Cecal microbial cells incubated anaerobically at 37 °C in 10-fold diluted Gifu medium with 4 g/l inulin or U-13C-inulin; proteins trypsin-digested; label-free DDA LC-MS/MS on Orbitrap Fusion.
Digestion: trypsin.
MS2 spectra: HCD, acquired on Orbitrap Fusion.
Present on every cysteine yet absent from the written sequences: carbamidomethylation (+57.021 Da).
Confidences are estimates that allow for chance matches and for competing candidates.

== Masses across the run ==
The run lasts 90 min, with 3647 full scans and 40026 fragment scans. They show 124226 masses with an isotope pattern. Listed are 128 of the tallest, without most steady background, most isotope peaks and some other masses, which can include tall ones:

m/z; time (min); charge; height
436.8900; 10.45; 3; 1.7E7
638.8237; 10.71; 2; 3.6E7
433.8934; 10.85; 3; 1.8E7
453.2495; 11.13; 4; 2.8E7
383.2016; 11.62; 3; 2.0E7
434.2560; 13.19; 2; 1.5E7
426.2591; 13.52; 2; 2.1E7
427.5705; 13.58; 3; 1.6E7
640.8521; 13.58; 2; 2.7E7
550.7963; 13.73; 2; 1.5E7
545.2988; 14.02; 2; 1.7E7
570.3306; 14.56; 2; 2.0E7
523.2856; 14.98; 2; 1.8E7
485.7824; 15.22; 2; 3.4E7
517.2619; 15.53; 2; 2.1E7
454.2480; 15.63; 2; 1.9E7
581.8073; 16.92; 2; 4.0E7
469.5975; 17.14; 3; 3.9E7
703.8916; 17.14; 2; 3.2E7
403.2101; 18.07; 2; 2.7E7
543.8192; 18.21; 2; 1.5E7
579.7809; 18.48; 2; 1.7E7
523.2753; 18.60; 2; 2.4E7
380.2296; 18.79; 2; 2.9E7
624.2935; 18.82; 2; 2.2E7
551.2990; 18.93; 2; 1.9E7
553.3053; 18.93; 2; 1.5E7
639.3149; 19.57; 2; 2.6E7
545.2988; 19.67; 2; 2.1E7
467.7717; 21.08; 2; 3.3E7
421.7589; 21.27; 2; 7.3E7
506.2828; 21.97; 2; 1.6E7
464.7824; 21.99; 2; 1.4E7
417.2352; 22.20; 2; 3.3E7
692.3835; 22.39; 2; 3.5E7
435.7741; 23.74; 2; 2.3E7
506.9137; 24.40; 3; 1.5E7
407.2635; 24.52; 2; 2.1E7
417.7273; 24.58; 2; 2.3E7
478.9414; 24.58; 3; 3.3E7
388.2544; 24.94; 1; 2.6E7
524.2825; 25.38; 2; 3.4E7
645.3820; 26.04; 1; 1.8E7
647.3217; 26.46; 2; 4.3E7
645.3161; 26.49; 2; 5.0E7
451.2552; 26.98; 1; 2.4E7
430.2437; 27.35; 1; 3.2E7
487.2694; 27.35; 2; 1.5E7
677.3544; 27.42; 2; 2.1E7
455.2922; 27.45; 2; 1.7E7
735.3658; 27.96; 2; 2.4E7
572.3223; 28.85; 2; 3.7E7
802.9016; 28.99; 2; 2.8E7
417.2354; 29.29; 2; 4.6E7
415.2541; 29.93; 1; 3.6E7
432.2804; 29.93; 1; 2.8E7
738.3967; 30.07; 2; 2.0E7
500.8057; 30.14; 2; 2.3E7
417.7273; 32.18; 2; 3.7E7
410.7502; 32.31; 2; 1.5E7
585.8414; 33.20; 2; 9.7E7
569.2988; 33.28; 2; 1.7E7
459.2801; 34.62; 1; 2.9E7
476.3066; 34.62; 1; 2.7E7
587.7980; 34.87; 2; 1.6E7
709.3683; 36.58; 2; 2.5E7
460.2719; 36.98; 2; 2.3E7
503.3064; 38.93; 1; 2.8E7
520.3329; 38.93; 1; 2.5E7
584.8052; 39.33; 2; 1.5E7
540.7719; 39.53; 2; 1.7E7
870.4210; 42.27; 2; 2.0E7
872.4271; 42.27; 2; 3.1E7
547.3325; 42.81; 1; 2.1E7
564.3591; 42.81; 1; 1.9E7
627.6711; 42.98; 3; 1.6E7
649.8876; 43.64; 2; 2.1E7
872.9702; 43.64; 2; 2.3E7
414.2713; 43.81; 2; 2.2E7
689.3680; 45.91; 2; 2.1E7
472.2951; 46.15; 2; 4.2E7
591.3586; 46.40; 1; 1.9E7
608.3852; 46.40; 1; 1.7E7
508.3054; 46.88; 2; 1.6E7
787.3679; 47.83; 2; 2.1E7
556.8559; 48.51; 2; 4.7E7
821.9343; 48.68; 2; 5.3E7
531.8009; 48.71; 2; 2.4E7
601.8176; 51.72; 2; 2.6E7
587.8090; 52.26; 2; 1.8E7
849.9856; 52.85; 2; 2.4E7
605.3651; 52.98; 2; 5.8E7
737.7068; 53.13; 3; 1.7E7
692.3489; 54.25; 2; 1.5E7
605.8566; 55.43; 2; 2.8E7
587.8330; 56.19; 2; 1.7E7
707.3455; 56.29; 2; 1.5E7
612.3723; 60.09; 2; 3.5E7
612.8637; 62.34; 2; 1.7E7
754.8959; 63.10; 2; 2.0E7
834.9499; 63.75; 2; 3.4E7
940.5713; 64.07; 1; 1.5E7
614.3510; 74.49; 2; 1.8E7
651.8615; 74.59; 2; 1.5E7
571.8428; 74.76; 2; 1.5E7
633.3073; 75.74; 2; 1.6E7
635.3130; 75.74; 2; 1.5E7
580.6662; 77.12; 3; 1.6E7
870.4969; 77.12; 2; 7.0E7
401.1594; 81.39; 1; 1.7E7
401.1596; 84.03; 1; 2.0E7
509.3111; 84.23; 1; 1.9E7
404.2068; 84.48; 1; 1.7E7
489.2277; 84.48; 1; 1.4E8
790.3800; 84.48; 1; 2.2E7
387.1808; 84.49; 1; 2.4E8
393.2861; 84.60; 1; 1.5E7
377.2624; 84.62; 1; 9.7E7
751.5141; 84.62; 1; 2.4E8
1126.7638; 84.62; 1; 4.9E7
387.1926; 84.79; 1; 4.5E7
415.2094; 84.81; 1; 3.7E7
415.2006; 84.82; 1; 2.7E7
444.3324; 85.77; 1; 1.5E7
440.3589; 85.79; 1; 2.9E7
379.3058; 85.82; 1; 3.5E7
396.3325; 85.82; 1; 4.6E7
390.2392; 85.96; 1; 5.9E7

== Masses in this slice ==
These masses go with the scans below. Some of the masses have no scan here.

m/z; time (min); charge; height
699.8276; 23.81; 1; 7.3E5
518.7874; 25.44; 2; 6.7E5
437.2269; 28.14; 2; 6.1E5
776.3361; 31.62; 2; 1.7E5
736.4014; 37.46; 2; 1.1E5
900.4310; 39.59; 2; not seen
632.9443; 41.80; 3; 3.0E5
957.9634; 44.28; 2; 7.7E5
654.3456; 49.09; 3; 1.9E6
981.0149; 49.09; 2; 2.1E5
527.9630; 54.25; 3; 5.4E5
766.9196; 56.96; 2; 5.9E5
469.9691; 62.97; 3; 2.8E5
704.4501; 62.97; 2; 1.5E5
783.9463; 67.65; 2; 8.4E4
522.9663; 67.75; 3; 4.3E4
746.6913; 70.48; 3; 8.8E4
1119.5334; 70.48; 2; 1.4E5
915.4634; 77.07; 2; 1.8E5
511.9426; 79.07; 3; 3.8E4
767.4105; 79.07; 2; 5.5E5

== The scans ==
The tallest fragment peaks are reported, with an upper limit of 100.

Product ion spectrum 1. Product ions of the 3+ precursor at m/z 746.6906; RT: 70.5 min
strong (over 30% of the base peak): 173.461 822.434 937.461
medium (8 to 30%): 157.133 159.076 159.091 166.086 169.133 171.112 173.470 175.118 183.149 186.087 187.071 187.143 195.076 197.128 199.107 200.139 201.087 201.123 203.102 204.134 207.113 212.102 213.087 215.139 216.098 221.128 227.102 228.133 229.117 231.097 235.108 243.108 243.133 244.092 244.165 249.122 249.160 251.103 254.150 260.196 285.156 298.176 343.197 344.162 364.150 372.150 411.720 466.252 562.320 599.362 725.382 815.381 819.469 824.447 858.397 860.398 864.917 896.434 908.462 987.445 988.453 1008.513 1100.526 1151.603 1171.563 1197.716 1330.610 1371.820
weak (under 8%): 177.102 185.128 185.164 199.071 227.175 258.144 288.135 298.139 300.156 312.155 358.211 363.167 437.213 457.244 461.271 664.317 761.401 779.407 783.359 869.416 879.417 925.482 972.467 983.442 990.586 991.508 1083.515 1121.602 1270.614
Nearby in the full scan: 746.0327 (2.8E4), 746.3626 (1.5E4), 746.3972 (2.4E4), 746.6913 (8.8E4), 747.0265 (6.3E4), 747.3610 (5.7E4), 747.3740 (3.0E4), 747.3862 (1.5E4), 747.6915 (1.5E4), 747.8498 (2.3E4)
Best match: INGFTFVETEYDPYTNTVK
How sure: 99%
Annotated peaks:
461.271 → y4
562.320 → y5
725.382 → y6
822.434 → y7
411.720 → y7 2+
937.461 → y8
1100.526 → y9
1330.610 → y11
228.133 → b2
285.156 → b3
779.407 → b7
761.401 → b7-H2O
200.139 → a2

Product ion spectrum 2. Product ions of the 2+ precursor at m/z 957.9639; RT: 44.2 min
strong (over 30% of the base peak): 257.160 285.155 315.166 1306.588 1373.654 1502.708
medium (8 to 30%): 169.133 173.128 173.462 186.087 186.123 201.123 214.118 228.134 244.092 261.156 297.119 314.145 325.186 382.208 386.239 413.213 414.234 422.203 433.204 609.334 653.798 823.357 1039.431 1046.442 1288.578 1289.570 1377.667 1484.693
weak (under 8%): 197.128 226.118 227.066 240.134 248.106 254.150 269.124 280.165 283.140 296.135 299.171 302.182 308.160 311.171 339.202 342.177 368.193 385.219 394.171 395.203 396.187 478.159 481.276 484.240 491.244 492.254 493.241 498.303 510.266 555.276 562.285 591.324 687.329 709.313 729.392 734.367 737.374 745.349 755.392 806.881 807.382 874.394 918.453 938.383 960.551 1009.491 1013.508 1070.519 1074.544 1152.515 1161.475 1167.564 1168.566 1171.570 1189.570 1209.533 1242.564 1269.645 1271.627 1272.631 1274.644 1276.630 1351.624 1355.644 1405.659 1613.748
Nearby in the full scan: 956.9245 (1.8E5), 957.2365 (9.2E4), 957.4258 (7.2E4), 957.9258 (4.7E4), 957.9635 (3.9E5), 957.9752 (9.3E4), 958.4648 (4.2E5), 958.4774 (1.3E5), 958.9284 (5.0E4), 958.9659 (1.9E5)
Best match: no reliable match

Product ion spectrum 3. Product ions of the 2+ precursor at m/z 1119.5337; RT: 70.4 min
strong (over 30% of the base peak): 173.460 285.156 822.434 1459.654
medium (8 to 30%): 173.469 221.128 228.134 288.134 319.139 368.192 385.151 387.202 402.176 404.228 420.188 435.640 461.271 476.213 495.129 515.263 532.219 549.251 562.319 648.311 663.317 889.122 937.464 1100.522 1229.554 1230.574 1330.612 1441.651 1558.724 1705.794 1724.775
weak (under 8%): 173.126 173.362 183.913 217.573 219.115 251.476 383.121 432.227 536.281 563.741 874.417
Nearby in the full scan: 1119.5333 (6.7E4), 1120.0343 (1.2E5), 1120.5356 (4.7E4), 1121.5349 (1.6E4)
Same neutral mass as scan 1, in a different charge state and at about the same time. Recurring here: scan 1's b2, b3, y4, y5, y7, y8, y9 and y11.
Best match: INGFTFVETEYDPYTNTVK
How sure: 99%
Annotated peaks:
461.271 → y4
562.319 → y5
822.434 → y7
937.464 → y8
1100.522 → y9
1330.612 → y11
1459.654 → y12
1558.724 → y13
1705.794 → y14
228.134 → b2
285.156 → b3
432.227 → b4
1441.651 → y12-H2O
515.263 → b5-H2O
663.317 → b6-NH3
404.228 → a4
319.139 → NGF internal
420.188 → NGFT internal
476.213 → PYTN internal

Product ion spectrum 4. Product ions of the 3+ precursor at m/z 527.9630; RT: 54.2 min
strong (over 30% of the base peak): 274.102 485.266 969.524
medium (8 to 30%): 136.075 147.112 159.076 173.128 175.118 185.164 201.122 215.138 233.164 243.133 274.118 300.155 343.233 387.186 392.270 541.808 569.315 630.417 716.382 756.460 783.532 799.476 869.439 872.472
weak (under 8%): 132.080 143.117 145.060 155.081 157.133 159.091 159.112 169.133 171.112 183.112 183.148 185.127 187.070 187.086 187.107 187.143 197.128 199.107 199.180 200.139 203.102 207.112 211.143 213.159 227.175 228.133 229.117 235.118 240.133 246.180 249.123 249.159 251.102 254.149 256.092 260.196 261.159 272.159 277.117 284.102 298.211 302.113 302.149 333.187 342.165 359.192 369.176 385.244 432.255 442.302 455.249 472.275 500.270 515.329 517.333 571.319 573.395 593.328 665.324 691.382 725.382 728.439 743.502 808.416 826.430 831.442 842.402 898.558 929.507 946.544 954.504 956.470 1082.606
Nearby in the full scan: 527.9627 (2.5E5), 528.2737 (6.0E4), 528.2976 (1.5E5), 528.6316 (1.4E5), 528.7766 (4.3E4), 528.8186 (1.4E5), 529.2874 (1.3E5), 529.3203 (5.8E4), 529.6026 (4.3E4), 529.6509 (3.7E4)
Best match: ISGELLPGVFHVSAR
How sure: 99%
Annotated peaks:
175.118 → y1
333.187 → y3
432.255 → y4
569.315 → y5
716.382 → y6
872.472 → y8
969.524 → y9
485.266 → y9 2+
1082.606 → y10
541.808 → y10 2+
691.382 → y13 2+
201.122 → b2
387.186 → b4
500.270 → b5
183.112 → b2-H2O
240.133 → b3-H2O
369.176 → b4-H2O
173.128 → a2
359.192 → a4
472.275 → a5
254.149 → PGV internal
256.092 → SGE-H2O internal
274.102 → SGE internal
300.155 → GEL internal

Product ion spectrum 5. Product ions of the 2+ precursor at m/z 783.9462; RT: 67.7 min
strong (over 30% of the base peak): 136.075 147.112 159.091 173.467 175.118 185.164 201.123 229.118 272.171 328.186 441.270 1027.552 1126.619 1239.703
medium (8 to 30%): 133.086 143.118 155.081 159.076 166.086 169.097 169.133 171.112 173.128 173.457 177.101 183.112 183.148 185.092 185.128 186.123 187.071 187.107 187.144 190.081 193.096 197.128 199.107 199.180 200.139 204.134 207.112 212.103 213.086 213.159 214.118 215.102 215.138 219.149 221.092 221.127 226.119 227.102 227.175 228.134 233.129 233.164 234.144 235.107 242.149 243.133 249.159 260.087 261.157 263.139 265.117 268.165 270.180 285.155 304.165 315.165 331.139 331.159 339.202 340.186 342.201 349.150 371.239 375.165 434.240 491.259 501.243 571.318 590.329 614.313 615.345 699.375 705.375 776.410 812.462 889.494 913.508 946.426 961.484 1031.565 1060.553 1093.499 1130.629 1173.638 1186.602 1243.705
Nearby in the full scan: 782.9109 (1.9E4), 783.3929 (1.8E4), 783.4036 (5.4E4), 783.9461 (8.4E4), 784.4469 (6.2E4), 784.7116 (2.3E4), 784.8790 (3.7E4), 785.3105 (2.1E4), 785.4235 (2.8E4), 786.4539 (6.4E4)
Best match: DIVIVNTLQEAVPR
How sure: 99%
Annotated peaks:
175.118 → y1
272.171 → y2
371.239 → y3
571.318 → y5
699.375 → y6
812.462 → y7
913.508 → y8
1027.552 → y9
1126.619 → y10
1239.703 → y11
229.118 → b2
328.186 → b3
441.270 → b4
201.123 → a2
268.165 → AVP internal
315.165 → VNT internal

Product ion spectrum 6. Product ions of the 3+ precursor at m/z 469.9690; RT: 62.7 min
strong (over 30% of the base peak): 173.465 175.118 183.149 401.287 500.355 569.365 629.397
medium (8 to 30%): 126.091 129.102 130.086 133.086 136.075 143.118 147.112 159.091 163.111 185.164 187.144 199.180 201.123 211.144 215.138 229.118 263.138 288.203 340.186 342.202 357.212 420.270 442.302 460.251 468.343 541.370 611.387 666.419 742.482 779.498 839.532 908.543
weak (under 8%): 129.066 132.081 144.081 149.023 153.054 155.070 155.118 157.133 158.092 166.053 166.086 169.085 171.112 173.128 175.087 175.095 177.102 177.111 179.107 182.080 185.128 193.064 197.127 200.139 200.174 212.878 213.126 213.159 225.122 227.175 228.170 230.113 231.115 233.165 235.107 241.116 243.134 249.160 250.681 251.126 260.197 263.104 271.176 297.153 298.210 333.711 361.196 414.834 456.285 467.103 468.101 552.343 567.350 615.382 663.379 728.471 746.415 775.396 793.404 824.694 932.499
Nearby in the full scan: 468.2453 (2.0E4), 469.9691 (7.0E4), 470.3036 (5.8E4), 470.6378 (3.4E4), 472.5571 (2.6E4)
Best match: KVEIVPLEVIIR
How sure: 99%
Annotated peaks:
175.118 → y1
288.203 → y2
401.287 → y3
500.355 → y4
250.681 → y4 2+
629.397 → y5
742.482 → y6
839.532 → y7
420.270 → y7 2+
228.170 → b2
357.212 → b3
179.107 → b3 2+
569.365 → b5
666.419 → b6
333.711 → b6 2+
779.498 → b7
908.543 → b8
158.092 → y1-NH3
271.176 → y2-NH3
611.387 → y5-H2O
211.144 → b2-NH3
340.186 → b3-NH3
552.343 → b5-NH3
200.174 → a2
541.370 → a5
185.164 → IV-CO internal
197.127 → VP internal
199.180 → II-CO internal
201.123 → VE-CO internal
213.159 → IV internal
215.138 → EI-CO internal
225.122 → EI-H2O internal
227.175 → II internal
229.118 → VE internal
243.134 → EI internal
342.202 → VEI internal

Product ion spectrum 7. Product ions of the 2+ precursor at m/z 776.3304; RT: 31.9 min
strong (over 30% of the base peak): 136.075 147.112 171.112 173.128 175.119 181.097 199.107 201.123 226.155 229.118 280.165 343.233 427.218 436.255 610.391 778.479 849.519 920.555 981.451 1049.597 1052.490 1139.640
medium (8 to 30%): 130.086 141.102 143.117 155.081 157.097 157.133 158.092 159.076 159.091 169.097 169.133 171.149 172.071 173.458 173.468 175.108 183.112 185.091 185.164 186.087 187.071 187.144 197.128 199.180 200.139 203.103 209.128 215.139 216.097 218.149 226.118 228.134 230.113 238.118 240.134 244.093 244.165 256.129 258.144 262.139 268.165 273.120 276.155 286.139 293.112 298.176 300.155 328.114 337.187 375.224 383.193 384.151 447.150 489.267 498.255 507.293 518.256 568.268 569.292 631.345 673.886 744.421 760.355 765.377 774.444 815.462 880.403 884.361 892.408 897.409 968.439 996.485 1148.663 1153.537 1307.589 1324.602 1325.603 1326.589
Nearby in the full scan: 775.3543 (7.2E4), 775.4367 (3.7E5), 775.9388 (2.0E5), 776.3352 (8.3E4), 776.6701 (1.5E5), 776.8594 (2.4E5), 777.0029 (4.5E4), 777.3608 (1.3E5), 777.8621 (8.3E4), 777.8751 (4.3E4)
Best match: unassigned

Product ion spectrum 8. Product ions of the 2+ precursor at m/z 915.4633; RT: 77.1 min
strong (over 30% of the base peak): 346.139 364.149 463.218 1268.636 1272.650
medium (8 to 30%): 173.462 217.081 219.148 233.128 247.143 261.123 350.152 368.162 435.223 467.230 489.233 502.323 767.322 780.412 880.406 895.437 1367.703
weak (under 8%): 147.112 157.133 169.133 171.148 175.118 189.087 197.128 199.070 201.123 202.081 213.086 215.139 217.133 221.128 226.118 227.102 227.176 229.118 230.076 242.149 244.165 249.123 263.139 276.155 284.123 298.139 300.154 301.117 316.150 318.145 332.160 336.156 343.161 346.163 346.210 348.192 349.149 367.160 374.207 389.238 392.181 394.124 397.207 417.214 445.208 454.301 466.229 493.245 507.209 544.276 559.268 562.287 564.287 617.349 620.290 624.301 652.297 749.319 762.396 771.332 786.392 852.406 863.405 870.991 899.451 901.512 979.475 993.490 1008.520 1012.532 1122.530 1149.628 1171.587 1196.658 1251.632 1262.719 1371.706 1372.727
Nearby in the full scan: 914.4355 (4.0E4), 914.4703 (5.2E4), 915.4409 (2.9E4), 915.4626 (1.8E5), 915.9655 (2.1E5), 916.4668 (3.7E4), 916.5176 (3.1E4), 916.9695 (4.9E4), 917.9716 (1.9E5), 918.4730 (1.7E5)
Best match: DTFVVPYIDYDLLEK
How sure: 99%
Annotated peaks:
147.112 → y1
276.155 → y2
389.238 → y3
502.323 → y4
617.349 → y5
780.412 → y6
895.437 → y7
1008.520 → y8
1171.587 → y9
1268.636 → y10
1367.703 → y11
217.081 → b2
364.149 → b3
463.218 → b4
562.287 → b5
762.396 → y6-H2O
199.070 → b2-H2O
346.139 → b3-H2O
445.208 → b4-H2O
544.276 → b5-H2O
189.087 → a2
336.156 → a3
435.223 → a4
169.133 → VP-CO internal
197.128 → VP internal
201.123 → ID-CO internal
219.148 → FV-CO internal
221.128 → TF-CO internal
227.176 → LL internal
229.118 → ID internal
233.128 → PY-CO internal
247.143 → FV internal
249.123 → TF internal
261.123 → PY internal
346.210 → FVV internal
348.192 → TFV internal
374.207 → PYI internal
392.181 → YID internal
394.124 → DYD internal
489.233 → PYID internal
507.209 → IDYD internal
652.297 → PYIDY internal
767.322 → PYIDYD internal

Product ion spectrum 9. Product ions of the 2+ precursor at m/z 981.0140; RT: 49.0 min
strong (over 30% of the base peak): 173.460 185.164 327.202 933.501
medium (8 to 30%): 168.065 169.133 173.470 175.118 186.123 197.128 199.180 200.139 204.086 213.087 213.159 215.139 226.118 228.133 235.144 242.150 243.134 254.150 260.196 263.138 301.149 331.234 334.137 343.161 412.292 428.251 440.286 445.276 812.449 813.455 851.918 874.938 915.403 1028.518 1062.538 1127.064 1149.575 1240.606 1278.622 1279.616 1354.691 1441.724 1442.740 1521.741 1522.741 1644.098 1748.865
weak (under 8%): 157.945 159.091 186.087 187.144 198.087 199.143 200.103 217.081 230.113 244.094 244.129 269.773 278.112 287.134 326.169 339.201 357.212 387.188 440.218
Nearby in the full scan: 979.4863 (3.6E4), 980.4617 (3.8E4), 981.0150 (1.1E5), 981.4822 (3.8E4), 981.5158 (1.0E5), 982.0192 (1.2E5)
Best match: VINLDKESEPDIYNAIK
How sure: 99%
Annotated peaks:
260.196 → y2
331.234 → y3
445.276 → y4
933.501 → y8
1062.538 → y9
1149.575 → y10
1278.622 → y11
1521.741 → y13
1748.865 → y15
874.938 → y15 2+
213.159 → b2
327.202 → b3
440.286 → b4
812.449 → b7
1028.518 → b9
1240.606 → b11
428.251 → y4-NH3
185.164 → a2
412.292 → a4
326.169 → PDI internal
343.161 → NLD internal
357.212 → LDK internal
1279.616 → y11 iso1
1522.741 → y13 iso1

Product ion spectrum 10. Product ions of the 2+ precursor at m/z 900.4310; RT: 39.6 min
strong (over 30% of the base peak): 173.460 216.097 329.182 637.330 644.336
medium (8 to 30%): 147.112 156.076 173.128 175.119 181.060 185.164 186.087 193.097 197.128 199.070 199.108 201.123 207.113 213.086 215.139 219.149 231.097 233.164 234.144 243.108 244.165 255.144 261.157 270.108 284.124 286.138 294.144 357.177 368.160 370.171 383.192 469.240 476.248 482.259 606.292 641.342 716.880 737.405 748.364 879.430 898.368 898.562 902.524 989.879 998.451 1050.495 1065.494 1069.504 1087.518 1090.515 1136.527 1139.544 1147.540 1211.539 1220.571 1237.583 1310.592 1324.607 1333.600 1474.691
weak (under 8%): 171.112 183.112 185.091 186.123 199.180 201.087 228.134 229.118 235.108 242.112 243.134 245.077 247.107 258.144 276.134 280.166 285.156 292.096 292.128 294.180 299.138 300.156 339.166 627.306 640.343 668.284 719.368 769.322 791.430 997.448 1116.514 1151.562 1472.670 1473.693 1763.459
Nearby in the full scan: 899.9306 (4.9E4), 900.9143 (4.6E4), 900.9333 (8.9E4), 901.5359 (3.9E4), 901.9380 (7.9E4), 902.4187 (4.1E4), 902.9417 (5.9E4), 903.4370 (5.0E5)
Best match: SQIFSTAADNQPAVDVH
How sure: 99%
Annotated peaks:
156.076 → y1
255.144 → y2
370.171 → y3
469.240 → y4
637.330 → y6
879.430 → y8
1065.494 → y10
1136.527 → y11
1237.583 → y12
1324.607 → y13
216.097 → b2
329.182 → b3
476.248 → b4
748.364 → y7-NH3
199.070 → b2-NH3
286.138 → AVD internal
383.192 → PAVD internal
482.259 → PAVDV internal

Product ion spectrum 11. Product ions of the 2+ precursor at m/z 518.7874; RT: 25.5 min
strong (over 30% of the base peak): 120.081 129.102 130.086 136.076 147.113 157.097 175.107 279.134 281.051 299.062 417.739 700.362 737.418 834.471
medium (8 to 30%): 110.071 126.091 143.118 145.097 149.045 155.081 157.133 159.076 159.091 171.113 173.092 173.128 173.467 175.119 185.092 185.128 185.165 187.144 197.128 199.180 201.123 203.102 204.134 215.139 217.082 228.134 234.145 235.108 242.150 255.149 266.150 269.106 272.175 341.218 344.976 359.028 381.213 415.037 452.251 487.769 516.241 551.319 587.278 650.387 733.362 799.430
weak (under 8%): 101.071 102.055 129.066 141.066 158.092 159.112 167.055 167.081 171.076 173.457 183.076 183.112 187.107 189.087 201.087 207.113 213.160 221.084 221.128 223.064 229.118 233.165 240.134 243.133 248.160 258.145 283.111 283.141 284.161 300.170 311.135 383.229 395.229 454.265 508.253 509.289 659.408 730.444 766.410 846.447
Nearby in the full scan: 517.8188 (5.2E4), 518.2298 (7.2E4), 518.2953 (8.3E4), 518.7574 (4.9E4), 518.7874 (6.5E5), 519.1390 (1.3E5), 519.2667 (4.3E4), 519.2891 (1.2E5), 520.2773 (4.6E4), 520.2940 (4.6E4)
Best match: TTPSVVAFSK
How sure: 99%
Annotated peaks:
147.113 → y1
234.145 → y2
381.213 → y3
452.251 → y4
551.319 → y5
650.387 → y6
737.418 → y7
834.471 → y8
417.739 → y8 2+
203.102 → b2
129.102 → y1-H2O
130.086 → y1-NH3
185.092 → b2-H2O
175.107 → a2
266.150 → PSV-H2O internal
284.161 → PSV internal
383.229 → PSVV internal
454.265 → PSVVA internal
120.081 → imm. F

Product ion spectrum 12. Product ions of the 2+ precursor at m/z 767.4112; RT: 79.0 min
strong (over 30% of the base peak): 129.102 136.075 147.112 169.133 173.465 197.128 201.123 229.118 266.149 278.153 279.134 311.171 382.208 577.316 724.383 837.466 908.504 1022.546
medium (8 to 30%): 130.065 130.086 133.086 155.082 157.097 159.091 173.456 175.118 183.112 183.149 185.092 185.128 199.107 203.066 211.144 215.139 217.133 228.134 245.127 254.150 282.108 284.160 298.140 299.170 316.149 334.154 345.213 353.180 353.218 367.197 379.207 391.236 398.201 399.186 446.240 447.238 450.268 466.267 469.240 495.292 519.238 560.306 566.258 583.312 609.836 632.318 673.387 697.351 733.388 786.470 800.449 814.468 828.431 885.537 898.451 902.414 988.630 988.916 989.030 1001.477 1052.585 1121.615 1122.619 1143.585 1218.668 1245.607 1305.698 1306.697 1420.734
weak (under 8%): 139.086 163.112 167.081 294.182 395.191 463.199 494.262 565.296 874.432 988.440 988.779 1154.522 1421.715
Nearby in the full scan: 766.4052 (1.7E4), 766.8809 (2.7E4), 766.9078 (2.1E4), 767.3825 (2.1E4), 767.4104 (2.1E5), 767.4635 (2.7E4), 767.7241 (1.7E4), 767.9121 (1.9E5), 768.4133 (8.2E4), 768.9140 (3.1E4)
Best match: IDSPVNAIFWIMK
How sure: 99%
Annotated peaks:
147.112 → y1
278.153 → y2
391.236 → y3
577.316 → y4
724.383 → y5
837.466 → y6
908.504 → y7
1022.546 → y8
1121.615 → y9
1218.668 → y10
609.836 → y10 2+
1305.698 → y11
1420.734 → y12
229.118 → b2
316.149 → b3
697.351 → b7
1143.585 → b10
129.102 → y1-H2O
130.086 → y1-NH3
446.240 → y7-NH3 2+
298.140 → b3-H2O
395.191 → b4-H2O
494.262 → b5-H2O
201.123 → a2
266.149 → SPV-H2O internal
284.160 → SPV internal
299.170 → NAI internal
311.171 → PVN internal
382.208 → PVNA internal
398.201 → SPVN internal
399.186 → DSPV internal
447.238 → IFW internal
495.292 → PVNAI internal
159.091 → imm. W
1122.619 → y9 iso1
1306.697 → y11 iso1

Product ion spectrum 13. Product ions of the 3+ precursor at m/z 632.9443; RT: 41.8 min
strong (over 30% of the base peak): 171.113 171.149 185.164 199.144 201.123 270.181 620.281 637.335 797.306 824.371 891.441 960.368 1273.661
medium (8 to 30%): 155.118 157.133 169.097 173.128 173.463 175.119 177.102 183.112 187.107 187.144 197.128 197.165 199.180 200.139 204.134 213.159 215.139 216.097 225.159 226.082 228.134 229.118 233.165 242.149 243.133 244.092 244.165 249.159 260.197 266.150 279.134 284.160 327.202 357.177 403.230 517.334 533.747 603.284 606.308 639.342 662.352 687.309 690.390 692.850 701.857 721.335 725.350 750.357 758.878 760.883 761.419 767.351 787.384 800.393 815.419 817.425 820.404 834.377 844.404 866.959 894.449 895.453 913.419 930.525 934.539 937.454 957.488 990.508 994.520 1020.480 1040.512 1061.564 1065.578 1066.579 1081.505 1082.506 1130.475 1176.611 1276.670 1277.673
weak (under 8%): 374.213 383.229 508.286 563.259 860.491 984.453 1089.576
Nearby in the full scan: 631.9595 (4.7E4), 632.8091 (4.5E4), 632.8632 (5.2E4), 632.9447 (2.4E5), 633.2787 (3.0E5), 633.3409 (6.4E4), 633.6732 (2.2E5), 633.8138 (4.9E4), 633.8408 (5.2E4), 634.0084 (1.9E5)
Best match: AHGESEGEYIGFGCLDR
How sure: 99%
Annotated peaks:
175.119 → y1
403.230 → y3
563.259 → y4
620.281 → y5
767.351 → y6
824.371 → y7
937.454 → y8
797.306 → b8
960.368 → b9
1130.475 → b11
1082.506 → y9-H2O

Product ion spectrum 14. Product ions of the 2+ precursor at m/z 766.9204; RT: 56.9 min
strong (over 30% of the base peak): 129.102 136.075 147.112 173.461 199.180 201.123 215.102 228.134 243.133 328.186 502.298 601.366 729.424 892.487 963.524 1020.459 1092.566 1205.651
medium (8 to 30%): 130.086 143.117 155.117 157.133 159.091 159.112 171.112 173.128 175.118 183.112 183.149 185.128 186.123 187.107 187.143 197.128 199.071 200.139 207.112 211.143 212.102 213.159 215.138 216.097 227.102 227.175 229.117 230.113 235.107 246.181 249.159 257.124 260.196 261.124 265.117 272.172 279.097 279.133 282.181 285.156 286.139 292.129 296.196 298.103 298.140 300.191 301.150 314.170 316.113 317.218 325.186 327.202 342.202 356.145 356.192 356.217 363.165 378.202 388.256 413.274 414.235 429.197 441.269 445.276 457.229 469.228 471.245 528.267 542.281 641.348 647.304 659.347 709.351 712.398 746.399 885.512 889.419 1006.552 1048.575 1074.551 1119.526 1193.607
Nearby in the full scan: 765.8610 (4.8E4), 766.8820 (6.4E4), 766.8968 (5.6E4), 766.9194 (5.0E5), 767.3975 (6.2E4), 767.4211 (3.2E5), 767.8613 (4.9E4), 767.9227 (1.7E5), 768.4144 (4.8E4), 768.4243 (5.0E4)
Best match: VDILEAYQVGGAAVK
How sure: 99%
Annotated peaks:
147.112 → y1
246.181 → y2
317.218 → y3
388.256 → y4
445.276 → y5
502.298 → y6
601.366 → y7
729.424 → y8
892.487 → y9
963.524 → y10
1092.566 → y11
1205.651 → y12
215.102 → b2
328.186 → b3
441.269 → b4
641.348 → b6
129.102 → y1-H2O
130.086 → y1-NH3
712.398 → y8-NH3
1074.551 → y11-H2O
187.107 → a2
300.191 → a3
413.274 → a4
143.117 → AV-CO internal
171.112 → AV internal
199.180 → IL-CO internal
200.139 → QV-CO internal
201.123 → DI-CO internal
207.112 → AY-CO internal
215.138 → LE-CO internal
227.175 → IL internal
228.134 → QV internal
229.117 → DI internal
235.107 → AY internal
243.133 → LE internal
257.124 → GGAA internal
285.156 → QVG internal
292.129 → YQ internal
314.170 → LEA internal
342.202 → DIL internal
356.217 → ILE internal
363.165 → AYQ internal
471.245 → DILE internal
136.075 → imm. Y

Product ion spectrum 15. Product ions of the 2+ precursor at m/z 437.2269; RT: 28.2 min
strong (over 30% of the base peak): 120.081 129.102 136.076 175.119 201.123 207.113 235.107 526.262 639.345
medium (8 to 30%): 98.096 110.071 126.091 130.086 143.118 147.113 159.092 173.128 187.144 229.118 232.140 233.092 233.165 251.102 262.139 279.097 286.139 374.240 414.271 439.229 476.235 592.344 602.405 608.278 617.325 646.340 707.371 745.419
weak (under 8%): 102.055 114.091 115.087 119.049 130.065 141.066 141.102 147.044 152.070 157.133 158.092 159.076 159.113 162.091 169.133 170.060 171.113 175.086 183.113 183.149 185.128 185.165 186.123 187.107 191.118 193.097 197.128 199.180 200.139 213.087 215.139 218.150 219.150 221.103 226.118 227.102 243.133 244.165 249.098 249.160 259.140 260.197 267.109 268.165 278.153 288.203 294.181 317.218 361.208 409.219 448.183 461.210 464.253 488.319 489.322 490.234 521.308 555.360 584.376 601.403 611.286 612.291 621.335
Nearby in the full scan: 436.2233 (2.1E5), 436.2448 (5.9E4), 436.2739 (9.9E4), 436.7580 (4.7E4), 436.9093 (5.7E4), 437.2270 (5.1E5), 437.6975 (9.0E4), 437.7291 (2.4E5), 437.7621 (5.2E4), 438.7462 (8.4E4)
Best match: SFLSYTR
How sure: 15%
Other possibilities: SFISYTR [15%]; something else [70%]
Leucine and isoleucine cannot be told apart here.
Annotated peaks, assuming the first:
175.119 → y1
439.229 → y3
526.262 → y4
639.345 → y5
235.107 → b2
158.092 → y1-NH3
259.140 → y2-NH3
621.335 → y5-H2O
207.113 → a2
120.081 → imm. F
136.076 → imm. Y

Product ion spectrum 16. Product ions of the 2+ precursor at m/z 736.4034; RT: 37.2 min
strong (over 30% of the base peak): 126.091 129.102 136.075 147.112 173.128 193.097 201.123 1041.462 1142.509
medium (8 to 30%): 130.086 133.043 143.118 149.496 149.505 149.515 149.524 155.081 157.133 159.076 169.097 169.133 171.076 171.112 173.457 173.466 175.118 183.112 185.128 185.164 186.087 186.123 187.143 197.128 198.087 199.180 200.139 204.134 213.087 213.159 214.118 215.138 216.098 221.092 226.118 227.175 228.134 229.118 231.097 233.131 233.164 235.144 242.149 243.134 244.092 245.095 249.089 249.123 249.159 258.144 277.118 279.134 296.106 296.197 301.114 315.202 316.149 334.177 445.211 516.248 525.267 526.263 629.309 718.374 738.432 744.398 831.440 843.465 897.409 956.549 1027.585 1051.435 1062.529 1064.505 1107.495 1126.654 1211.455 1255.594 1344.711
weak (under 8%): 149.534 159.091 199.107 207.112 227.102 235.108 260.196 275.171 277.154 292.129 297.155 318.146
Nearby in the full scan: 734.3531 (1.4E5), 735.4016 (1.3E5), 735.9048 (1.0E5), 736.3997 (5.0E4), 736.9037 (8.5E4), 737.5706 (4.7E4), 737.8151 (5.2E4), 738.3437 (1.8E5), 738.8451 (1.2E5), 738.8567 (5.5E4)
Best match: TPM(ox)VAIVANVPTSR
How sure: 70%
Other possibilities: something else [30%]
Annotated peaks:
175.118 → y1
744.398 → y7
843.465 → y8
956.549 → y9
1027.585 → y10
1126.654 → y11
199.107 → b2
445.211 → b4
516.248 → b5
171.112 → a2
318.146 → a3

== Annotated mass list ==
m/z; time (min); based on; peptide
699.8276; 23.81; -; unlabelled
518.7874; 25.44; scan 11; TTPSVVAFSK
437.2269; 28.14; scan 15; SFLSYTR (only a guess)
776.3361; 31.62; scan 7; unlabelled
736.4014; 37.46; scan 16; TPM(ox)VAIVANVPTSR (uncertain)
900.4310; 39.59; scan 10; SQIFSTAADNQPAVDVH
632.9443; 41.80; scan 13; AHGESEGEYIGFGCLDR
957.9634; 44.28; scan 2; unlabelled
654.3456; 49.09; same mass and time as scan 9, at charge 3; VINLDKESEPDIYNAIK
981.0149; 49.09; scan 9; VINLDKESEPDIYNAIK
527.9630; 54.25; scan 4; ISGELLPGVFHVSAR
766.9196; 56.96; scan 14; VDILEAYQVGGAAVK
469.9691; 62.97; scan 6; KVEIVPLEVIIR
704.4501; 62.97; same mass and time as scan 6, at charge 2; KVEIVPLEVIIR
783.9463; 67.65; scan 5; DIVIVNTLQEAVPR
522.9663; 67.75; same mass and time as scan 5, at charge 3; DIVIVNTLQEAVPR
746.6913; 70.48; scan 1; INGFTFVETEYDPYTNTVK
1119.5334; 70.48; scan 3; INGFTFVETEYDPYTNTVK
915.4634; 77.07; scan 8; DTFVVPYIDYDLLEK
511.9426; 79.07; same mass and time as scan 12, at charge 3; IDSPVNAIFWIMK
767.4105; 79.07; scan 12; IDSPVNAIFWIMK